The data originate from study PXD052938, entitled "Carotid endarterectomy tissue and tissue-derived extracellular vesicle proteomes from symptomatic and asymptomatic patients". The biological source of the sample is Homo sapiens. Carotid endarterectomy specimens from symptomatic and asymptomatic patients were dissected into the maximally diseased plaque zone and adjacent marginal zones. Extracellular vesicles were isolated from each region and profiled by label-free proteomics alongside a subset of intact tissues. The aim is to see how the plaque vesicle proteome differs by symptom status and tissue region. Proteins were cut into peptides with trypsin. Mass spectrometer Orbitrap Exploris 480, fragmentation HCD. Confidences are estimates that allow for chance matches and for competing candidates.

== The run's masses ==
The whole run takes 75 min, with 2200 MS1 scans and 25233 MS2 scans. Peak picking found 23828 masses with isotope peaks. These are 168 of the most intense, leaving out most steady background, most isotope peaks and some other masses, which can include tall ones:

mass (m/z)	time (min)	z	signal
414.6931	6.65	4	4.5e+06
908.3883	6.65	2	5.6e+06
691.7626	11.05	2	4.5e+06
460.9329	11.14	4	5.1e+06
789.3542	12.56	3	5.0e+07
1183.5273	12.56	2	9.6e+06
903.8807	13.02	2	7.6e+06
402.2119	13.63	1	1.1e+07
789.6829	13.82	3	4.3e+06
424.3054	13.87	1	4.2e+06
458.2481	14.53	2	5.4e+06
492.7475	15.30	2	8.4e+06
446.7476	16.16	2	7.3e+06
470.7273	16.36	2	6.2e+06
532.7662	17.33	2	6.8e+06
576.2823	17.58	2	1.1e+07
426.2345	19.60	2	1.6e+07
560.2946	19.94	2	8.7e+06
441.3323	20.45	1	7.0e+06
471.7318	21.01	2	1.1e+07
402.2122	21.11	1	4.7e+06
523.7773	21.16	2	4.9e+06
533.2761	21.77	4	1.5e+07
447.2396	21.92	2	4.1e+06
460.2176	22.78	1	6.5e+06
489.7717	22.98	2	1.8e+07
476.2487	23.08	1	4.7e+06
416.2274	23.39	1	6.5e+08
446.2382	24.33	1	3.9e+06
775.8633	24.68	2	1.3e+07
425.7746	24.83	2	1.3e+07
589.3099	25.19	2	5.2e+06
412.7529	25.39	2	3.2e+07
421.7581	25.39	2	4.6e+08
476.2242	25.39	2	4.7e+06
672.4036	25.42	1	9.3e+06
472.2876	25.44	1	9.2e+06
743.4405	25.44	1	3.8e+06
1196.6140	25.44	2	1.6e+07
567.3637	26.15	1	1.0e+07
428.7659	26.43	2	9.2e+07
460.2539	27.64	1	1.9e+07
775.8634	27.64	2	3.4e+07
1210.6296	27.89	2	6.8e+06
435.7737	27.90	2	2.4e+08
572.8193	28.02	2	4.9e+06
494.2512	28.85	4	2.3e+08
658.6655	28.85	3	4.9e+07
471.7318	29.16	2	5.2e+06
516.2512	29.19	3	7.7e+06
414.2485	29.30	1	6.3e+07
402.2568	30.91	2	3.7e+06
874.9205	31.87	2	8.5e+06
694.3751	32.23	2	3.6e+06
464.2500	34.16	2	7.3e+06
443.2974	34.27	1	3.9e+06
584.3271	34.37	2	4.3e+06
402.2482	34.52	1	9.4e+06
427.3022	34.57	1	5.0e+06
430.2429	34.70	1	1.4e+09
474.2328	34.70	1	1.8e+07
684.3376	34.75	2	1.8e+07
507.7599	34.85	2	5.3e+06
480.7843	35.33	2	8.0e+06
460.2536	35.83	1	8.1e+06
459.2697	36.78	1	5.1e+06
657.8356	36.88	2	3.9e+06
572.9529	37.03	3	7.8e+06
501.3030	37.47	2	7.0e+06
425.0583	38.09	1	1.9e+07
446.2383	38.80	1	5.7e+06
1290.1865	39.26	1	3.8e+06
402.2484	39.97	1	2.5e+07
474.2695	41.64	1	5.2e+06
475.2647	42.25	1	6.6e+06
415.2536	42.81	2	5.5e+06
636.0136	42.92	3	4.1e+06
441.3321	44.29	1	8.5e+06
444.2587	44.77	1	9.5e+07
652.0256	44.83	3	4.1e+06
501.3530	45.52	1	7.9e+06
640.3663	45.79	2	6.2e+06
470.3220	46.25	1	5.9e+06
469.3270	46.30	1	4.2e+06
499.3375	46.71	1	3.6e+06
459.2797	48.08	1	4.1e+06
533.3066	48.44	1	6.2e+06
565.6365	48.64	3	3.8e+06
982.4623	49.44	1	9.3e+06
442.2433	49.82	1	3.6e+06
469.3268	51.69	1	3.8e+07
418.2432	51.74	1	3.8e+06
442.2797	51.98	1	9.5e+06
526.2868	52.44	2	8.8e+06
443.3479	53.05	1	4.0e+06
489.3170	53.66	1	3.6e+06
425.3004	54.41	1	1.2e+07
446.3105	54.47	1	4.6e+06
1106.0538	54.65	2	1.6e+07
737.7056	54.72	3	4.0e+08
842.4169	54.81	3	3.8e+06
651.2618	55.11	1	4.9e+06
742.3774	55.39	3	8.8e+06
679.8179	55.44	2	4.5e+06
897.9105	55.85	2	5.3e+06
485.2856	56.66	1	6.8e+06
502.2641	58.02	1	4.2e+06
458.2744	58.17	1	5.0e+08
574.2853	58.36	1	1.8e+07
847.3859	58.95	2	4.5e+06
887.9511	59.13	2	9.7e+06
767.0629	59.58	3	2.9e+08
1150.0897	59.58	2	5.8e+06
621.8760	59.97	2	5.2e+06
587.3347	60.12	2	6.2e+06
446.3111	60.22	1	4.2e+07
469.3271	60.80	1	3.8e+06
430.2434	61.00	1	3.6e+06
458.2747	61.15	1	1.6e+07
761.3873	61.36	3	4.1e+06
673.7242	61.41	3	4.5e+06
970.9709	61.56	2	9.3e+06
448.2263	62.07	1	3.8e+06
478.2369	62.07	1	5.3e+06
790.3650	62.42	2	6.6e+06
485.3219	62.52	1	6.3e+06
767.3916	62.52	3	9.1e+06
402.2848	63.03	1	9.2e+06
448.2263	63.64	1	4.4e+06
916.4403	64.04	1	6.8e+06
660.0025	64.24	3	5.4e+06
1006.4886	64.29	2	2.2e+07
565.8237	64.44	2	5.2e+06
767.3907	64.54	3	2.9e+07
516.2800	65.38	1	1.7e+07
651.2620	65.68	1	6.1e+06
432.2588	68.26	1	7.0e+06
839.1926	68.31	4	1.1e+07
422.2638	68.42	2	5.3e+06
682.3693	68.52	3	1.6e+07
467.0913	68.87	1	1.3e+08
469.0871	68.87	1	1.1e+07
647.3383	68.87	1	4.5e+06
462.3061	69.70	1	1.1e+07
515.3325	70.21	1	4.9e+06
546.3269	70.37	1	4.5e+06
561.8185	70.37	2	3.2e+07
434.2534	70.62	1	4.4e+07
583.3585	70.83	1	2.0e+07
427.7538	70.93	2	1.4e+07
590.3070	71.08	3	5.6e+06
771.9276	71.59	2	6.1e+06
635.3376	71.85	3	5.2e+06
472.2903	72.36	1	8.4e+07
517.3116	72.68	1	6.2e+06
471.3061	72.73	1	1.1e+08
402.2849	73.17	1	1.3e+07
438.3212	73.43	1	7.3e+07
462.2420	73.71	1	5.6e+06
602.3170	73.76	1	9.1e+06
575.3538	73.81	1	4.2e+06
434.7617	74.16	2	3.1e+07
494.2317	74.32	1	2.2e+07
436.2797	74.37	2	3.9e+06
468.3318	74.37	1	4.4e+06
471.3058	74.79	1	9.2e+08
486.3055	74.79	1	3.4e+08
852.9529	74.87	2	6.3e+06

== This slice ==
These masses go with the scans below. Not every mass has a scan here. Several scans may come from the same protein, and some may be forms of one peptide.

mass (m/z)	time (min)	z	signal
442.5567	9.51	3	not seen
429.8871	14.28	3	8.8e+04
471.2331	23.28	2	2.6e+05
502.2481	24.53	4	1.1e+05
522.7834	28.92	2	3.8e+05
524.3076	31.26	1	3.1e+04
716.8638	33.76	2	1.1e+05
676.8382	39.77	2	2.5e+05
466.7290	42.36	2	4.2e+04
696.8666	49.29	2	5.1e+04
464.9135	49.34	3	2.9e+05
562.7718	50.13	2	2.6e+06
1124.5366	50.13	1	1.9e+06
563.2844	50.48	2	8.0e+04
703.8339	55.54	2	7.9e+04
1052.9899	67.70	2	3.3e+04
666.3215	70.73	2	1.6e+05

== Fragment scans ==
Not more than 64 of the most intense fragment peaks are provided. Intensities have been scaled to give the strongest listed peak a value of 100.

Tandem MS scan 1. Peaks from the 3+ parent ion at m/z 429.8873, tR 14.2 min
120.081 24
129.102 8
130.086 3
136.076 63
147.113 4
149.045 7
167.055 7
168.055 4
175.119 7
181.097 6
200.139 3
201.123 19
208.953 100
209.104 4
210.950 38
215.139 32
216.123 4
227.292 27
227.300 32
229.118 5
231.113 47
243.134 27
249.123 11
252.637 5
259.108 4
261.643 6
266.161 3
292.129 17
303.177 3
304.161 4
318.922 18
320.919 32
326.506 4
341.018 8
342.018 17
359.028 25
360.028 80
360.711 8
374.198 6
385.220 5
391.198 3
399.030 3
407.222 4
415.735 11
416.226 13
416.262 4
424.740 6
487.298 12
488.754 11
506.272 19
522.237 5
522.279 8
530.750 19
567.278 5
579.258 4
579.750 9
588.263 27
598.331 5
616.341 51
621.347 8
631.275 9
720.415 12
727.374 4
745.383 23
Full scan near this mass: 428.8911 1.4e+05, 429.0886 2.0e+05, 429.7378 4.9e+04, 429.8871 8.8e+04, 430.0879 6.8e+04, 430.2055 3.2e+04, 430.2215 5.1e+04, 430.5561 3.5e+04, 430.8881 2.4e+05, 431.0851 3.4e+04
Best hit: EFYQVVHTHK (0.98)
Annotated peaks:
- y(1), 147.113
- y(3), 385.220
- y(4), 522.279
- y(4)++, 261.643
- y(5), 621.347
- y(6), 720.415
- y(6)++, 360.711
- y(7)++, 424.740
- y(8)++, 506.272
- y(1)-H2O, 129.102
- y(1)-NH3, 130.086
- y(2)-H2O, 266.161
- y(4)-H2O++, 252.637
- y(7)-H2O++, 415.735
- y(7)-NH3++, 416.226
- b(2)-H2O, 259.108
- a(2), 249.123
- internal YQV, 391.198
- F immonium, 120.081
- Y immonium, 136.076

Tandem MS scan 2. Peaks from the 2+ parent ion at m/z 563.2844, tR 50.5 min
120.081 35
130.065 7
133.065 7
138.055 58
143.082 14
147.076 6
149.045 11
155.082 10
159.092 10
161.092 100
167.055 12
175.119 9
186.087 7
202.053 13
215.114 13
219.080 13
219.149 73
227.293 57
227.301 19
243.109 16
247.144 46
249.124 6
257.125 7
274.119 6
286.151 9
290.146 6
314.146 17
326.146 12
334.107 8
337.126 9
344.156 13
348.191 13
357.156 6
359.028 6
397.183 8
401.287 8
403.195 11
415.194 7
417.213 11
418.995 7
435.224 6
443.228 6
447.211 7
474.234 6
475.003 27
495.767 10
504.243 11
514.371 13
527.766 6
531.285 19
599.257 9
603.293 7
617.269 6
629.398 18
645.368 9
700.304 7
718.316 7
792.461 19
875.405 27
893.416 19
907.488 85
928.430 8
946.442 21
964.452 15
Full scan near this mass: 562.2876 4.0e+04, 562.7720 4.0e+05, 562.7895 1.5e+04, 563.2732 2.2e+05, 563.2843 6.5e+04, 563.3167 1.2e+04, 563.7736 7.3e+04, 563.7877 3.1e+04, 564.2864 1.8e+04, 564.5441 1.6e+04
Best hit: AM[+15.9949]DYDLLLR (0.99)
Annotated peaks:
- y(1), 175.119
- y(3), 401.287
- y(4), 514.371
- y(5), 629.398
- y(6), 792.461
- y(7), 907.488
- y(8)++, 527.766
- b(2), 219.080
- b(3), 334.107
- y(8)-CH4SO++, 495.767
- b(2)-CH4SO, 155.082
- parent-CH4SO++, 531.285

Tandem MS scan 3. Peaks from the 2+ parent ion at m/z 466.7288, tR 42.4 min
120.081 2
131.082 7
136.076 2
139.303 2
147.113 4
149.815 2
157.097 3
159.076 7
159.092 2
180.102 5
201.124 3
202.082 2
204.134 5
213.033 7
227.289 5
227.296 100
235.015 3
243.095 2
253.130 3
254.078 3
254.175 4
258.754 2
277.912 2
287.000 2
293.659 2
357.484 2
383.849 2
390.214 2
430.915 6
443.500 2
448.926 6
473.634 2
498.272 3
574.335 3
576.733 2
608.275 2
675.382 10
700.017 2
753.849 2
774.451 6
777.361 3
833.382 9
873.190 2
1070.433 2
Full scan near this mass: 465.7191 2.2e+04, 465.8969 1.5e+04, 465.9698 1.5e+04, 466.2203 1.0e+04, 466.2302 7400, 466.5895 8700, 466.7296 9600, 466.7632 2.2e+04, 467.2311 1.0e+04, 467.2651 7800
Best hit: VGDYFFGK (0.90)
Annotated peaks:
- y(1), 147.113
- y(2), 204.134
- y(4), 498.272
- y(7), 833.382
- b(2), 157.097
- F immonium, 120.081
- Y immonium, 136.076

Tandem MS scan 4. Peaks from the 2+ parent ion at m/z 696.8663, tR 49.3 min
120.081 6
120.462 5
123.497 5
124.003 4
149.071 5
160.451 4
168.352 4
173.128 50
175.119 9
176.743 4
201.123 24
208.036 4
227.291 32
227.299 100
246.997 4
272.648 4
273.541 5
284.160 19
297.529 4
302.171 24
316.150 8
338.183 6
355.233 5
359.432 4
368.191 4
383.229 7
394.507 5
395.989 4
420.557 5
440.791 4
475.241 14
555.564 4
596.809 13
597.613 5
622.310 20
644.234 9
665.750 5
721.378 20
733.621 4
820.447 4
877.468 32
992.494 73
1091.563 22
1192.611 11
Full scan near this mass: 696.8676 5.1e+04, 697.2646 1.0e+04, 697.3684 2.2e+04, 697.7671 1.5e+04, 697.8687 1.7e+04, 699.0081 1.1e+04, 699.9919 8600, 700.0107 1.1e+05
Best hit: SLTVDGVVFHYR (0.99)
Annotated peaks:
- y(1), 175.119
- y(2), 338.183
- y(3), 475.241
- y(4), 622.310
- y(5), 721.378
- y(6), 820.447
- y(7), 877.468
- y(8), 992.494
- y(9), 1091.563
- y(10), 1192.611
- y(10)++, 596.809
- b(2), 201.123
- b(3), 302.171
- b(3)-H2O, 284.160
- b(4)-H2O, 383.229
- a(2), 173.128
- internal TVD, 316.150
- F immonium, 120.081

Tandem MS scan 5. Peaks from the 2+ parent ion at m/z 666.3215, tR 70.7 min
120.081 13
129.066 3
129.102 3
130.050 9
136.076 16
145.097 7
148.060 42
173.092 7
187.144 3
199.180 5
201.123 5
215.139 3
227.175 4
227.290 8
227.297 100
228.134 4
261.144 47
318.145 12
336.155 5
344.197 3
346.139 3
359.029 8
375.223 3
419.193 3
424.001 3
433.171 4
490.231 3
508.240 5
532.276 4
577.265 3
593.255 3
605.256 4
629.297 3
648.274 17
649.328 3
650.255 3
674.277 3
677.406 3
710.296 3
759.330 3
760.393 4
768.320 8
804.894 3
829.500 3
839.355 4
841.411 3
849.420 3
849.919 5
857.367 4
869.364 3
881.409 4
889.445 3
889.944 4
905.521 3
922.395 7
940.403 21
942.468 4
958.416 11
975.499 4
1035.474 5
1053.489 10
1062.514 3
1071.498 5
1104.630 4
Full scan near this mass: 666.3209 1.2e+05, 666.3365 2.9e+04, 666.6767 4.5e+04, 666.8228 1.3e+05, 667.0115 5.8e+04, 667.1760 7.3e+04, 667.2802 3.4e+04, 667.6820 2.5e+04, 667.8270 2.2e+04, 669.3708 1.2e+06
Best hit: ATYATSDFTLLE (0.99)
Annotated peaks:
- y(1), 148.060
- y(2), 261.144
- b(2), 173.092
- b(3), 336.155
- b(5), 508.240
- b(7), 710.296
- b(8), 857.367
- b(9), 958.416
- b(10), 1071.498
- y(1)-H2O, 130.050
- b(3)-H2O, 318.145
- b(5)-H2O, 490.231
- b(6)-H2O, 577.265
- b(8)-H2O, 839.355
- b(9)-H2O, 940.403
- b(10)-H2O, 1053.489
- a(2), 145.097
- internal TL-CO, 187.144
- internal LL-CO, 199.180
- internal TL, 215.139
- internal LL, 227.175
- F immonium, 120.081
- Y immonium, 136.076

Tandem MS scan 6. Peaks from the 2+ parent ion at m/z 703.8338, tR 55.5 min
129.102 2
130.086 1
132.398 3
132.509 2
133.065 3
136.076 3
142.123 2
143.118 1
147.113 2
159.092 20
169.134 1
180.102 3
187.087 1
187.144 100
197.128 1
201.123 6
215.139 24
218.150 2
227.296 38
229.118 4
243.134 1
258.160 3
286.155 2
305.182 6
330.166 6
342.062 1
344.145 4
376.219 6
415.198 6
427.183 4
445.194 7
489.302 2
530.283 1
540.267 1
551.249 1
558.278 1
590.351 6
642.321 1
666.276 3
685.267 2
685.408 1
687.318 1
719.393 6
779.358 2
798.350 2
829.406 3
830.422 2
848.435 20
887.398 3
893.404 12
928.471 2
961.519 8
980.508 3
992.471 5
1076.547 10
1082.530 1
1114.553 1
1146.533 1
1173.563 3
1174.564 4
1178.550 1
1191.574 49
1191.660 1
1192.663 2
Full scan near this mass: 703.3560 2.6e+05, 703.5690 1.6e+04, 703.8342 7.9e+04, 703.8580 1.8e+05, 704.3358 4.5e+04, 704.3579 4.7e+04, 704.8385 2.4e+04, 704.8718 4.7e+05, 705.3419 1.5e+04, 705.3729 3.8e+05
Best hit: DLWVNIDQM[+15.9949]EK (0.90)
Annotated peaks:
- y(1), 147.113
- y(4), 551.249
- y(5), 666.276
- y(6), 779.358
- y(7), 893.404
- y(8), 992.471
- y(9), 1178.550
- b(2), 229.118
- b(3), 415.198
- y(1)-H2O, 129.102
- y(1)-NH3, 130.086
- y(7)-CH4SO, 829.406
- y(8)-CH4SO, 928.471
- y(9)-CH4SO, 1114.553
- a(2), 201.123
- W immonium, 159.092
Apparently also in the isolation window: TIDDLEETLASAK, 2+, precursor 703.36. Ions: b(2) 215.139, y(2) 218.150, y(3) 305.182, b(3) 330.166, y(4) 376.219, b(4) 445.194, y(5) 489.302, b(5) 558.278, y(6) 590.351, b(6) 687.318, y(7) 719.393, y(8) 848.435, y(9) 961.519, y(10) 1076.547, y(11) 1191.574

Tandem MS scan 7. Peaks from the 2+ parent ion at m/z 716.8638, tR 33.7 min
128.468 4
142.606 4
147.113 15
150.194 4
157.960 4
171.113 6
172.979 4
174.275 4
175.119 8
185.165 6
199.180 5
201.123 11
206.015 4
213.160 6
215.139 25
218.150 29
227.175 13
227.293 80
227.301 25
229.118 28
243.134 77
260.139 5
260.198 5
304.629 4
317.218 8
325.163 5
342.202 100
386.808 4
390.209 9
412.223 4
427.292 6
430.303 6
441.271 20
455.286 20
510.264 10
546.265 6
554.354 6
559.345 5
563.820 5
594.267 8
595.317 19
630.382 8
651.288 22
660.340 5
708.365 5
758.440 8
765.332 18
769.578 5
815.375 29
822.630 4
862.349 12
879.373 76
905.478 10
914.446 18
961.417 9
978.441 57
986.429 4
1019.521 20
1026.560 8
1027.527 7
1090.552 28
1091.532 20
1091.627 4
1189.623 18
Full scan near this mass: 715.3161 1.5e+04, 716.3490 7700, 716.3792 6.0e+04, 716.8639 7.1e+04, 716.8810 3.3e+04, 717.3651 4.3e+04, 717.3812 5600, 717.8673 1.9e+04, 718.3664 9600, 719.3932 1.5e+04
Best hit: IDILVNNGGM[+15.9949]SQR (0.99)
Annotated peaks:
- y(1), 175.119
- y(3), 390.209
- y(5), 594.267
- y(6), 651.288
- y(7), 765.332
- y(8), 879.373
- y(9), 978.441
- y(10), 1091.532
- y(10)++, 546.265
- b(2), 229.118
- b(3), 342.202
- b(4), 455.286
- b(5), 554.354
- y(8)-CH4SO, 815.375
- y(8)-NH3, 862.349
- y(9)-CH4SO, 914.446
- y(9)-NH3, 961.417
- y(10)-CH4SO, 1027.527
- a(2), 201.123
- a(4), 427.292
- internal LV-CO, 185.165
- internal IL-CO, 199.180
- internal LV, 213.160
- internal IL, 227.175
- internal DILV, 441.271

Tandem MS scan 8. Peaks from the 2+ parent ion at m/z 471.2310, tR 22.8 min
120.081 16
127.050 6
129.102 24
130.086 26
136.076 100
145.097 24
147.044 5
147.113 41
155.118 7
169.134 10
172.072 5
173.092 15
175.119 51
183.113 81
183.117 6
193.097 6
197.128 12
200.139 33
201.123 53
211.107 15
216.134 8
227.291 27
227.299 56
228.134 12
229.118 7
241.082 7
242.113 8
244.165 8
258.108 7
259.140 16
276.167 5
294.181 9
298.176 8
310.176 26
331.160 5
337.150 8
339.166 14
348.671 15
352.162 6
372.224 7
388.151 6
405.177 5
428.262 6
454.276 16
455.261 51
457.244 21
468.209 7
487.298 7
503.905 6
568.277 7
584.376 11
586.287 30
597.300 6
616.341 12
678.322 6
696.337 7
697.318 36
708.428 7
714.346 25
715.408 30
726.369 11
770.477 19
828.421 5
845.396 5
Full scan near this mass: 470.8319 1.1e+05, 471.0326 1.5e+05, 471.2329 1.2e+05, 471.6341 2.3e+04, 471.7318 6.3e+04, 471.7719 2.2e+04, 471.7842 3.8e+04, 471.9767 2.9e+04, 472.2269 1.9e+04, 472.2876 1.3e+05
Best hit: unidentified

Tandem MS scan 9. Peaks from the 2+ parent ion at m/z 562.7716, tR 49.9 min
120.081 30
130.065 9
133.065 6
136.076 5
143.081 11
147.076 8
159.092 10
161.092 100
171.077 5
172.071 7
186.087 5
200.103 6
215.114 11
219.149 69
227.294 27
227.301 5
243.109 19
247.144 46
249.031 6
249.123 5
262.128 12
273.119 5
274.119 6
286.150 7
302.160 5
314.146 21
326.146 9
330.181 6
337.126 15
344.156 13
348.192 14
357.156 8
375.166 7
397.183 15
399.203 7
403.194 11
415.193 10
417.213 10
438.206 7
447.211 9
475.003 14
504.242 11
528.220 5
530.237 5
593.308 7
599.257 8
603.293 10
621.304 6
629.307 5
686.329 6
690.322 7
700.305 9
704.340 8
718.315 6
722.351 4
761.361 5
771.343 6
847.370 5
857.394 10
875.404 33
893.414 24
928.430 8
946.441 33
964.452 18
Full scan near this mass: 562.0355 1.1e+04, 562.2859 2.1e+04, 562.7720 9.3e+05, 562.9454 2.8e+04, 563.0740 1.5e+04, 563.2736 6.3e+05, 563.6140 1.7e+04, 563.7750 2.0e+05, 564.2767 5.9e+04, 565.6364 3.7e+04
Best hit: VFTSWTGGGAAA (0.99)
Annotated peaks:
- y(2), 161.092
- y(6), 403.194
- y(7), 504.242
- y(8), 690.322
- b(2), 247.144
- b(3), 348.192
- b(5), 621.304
- b(6), 722.351
- b(9), 893.414
- b(10), 964.452
- y(2)-H2O, 143.081
- b(3)-H2O, 330.181
- b(4)-H2O, 417.213
- b(5)-H2O, 603.293
- b(6)-H2O, 704.340
- b(7)-H2O, 761.361
- b(9)-H2O, 875.404
- b(10)-H2O, 946.441
- a(2), 219.149
- a(5), 593.308
- internal GGG, 172.071
- internal GGA, 186.087
- internal GAA, 200.103
- internal GGGA, 243.109
- internal FT, 249.123
- internal TGGG, 273.119
- internal SW, 274.119
- internal TSW-H2O, 357.156
- internal TSW, 375.166
- F immonium, 120.081
- W immonium, 159.092

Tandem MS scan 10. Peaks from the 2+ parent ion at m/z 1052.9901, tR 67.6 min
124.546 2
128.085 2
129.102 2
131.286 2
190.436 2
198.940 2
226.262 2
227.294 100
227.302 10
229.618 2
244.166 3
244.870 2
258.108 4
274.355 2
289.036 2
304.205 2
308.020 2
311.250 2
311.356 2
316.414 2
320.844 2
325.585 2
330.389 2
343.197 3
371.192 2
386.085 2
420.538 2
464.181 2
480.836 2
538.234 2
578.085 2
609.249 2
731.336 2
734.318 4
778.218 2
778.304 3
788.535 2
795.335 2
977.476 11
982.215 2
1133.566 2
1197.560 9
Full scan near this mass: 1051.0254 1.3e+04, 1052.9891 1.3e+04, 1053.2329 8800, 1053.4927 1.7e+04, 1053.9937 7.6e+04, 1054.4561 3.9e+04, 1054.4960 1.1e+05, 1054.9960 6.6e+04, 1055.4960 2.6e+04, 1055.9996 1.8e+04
Best hit: ADAIYNM[+15.9949]IGYPNFIM[+15.9949]DPK (0.90)
Annotated peaks:
- y(2), 244.166
- y(8), 977.476
- y(10), 1197.560
- b(3), 258.108
- b(4), 371.192
- b(7), 795.335
- y(1)-H2O, 129.102
- y(10)-CH4SO, 1133.566
- b(7)-CH4SO, 731.336
- b(7)-NH3, 778.304
- a(4), 343.197

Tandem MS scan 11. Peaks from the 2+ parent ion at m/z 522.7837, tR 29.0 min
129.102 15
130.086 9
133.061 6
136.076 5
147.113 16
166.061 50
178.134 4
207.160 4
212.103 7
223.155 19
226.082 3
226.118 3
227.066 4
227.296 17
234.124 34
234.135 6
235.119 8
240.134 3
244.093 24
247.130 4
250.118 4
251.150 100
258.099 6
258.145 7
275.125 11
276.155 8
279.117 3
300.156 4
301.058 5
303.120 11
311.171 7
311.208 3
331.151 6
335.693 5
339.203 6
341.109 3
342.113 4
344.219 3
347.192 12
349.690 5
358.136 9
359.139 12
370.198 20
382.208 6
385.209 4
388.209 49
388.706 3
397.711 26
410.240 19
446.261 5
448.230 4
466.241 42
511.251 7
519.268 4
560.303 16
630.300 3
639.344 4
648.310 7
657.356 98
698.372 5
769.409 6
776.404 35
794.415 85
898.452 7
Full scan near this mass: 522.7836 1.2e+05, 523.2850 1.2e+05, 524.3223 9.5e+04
Best hit: IHHPNVAEK (0.99)
Annotated peaks:
- y(1), 147.113
- y(2), 276.155
- y(3), 347.192
- y(4), 446.261
- y(5), 560.303
- y(6), 657.356
- y(7), 794.415
- y(7)++, 397.711
- y(8)++, 466.241
- b(2), 251.150
- b(3), 388.209
- b(5)++, 300.156
- b(6), 698.372
- b(6)++, 349.690
- b(7), 769.409
- b(7)++, 385.209
- b(8), 898.452
- y(1)-H2O, 129.102
- y(1)-NH3, 130.086
- y(2)-H2O, 258.145
- y(6)-H2O, 639.344
- y(7)-H2O, 776.404
- y(7)-H2O++, 388.706
- b(3)-H2O, 370.198
- a(2), 223.155
- internal PN, 212.103
- internal HP, 235.119
- internal HH-CO, 247.130
- internal HH, 275.125
- internal PNV, 311.171
- internal PNVA, 382.208
- internal HPNV, 448.230
- internal PNVAE, 511.251

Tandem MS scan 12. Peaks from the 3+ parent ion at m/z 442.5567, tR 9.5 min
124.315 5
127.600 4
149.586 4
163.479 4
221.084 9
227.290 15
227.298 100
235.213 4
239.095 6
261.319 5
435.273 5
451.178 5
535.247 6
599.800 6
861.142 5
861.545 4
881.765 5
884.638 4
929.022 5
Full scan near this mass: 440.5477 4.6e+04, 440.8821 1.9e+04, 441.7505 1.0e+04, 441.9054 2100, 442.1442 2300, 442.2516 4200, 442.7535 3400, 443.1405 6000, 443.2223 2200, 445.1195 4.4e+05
Best hit: no reliable match

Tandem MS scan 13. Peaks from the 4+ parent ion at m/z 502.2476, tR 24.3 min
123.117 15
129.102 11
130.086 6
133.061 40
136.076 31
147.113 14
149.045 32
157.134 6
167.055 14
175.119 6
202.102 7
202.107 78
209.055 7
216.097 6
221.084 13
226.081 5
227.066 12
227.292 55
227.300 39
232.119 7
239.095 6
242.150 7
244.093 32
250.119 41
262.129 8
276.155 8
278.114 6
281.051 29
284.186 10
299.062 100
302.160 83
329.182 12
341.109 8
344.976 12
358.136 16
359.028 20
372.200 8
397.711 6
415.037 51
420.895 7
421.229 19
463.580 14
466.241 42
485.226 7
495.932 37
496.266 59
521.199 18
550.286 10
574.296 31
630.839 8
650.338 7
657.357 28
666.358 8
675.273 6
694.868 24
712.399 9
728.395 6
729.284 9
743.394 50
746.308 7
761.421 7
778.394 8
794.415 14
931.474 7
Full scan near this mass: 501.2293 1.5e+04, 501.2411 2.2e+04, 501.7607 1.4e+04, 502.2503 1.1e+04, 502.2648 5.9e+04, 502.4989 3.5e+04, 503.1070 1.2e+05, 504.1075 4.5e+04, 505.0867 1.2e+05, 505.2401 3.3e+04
Best hit: NTSLDQNSSKHGAISSGFR (0.80)
Annotated peaks:
- y(1), 175.119
- y(4), 466.241
- y(6), 666.358
- y(8), 794.415
- y(8)++, 397.711
- y(9), 931.474
- b(2), 216.097

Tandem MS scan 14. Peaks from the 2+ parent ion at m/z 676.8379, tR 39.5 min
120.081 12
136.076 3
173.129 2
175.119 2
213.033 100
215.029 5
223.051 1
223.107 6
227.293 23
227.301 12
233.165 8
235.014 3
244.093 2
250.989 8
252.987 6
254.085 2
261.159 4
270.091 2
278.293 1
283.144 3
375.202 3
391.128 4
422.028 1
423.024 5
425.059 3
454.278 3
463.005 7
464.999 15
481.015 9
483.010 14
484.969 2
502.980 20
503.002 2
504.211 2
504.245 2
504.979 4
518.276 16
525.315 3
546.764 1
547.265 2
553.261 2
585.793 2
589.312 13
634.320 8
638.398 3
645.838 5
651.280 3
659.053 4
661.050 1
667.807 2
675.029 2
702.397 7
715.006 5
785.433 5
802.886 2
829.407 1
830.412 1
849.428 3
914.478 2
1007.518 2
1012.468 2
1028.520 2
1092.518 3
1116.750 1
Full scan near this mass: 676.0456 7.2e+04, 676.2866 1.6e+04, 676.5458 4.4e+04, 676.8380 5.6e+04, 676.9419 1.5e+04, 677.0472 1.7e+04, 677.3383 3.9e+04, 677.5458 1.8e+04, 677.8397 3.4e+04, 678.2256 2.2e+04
Best hit: FLNEM[+15.9949]IAPVM[+15.9949]R (0.99)
Annotated peaks:
- y(1), 175.119
- y(4), 518.276
- y(5), 589.312
- y(6), 702.397
- y(7), 849.428
- y(9), 1092.518
- y(9)++, 546.764
- b(2), 261.159
- b(3), 375.202
- b(4), 504.245
- b(5), 651.280
- y(4)-CH4SO, 454.278
- y(5)-CH4SO, 525.315
- y(6)-CH4SO, 638.398
- y(7)-CH4SO, 785.433
- y(8)-CH4SO, 914.478
- y(9)-CH4SO, 1028.520
- a(2), 233.165
- F immonium, 120.081
- y(9)++ iso1, 547.265

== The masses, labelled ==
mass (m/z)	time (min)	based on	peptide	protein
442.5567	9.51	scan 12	no label	-
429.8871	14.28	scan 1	EFYQVVHTHK	INPP5A
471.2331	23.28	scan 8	no label	-
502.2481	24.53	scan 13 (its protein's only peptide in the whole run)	NTSLDQNSSKHGAISSGFR (uncertain)	TNRC6A, if the peptide is right (rests on one peptide)
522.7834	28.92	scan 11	IHHPNVAEK	Protease 1 (P15636) of Achromobacter lyticus, a contaminant
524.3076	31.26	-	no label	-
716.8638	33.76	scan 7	IDILVNNGGM[+15.9949]SQR	DHRS7
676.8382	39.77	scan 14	FLNEM[+15.9949]IAPVM[+15.9949]R	PCYOX1
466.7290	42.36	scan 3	VGDYFFGK	ERAP1
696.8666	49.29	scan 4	SLTVDGVVFHYR	VCAN
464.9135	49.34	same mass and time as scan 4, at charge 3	SLTVDGVVFHYR	VCAN
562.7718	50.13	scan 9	VFTSWTGGGAAA	Protease 1 (P15636) of Achromobacter lyticus, a contaminant
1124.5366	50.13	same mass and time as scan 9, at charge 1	VFTSWTGGGAAA	Protease 1 (P15636) of Achromobacter lyticus, a contaminant
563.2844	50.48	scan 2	AM[+15.9949]DYDLLLR	LAMB2
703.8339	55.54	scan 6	DLWVNIDQM[+15.9949]EK	PLXDC2
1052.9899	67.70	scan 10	ADAIYNM[+15.9949]IGYPNFIM[+15.9949]DPK	ECE1
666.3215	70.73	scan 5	ATYATSDFTLLE	Protease 1 (P15636) of Achromobacter lyticus, a contaminant

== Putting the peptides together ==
- Scans 5, 9 and 11: 3 peptides of Protease 1 (P15636, Achromobacter lyticus), a common contaminant. These scans cover residues 312-323, 352-360 and 435-446 of its 653 residues.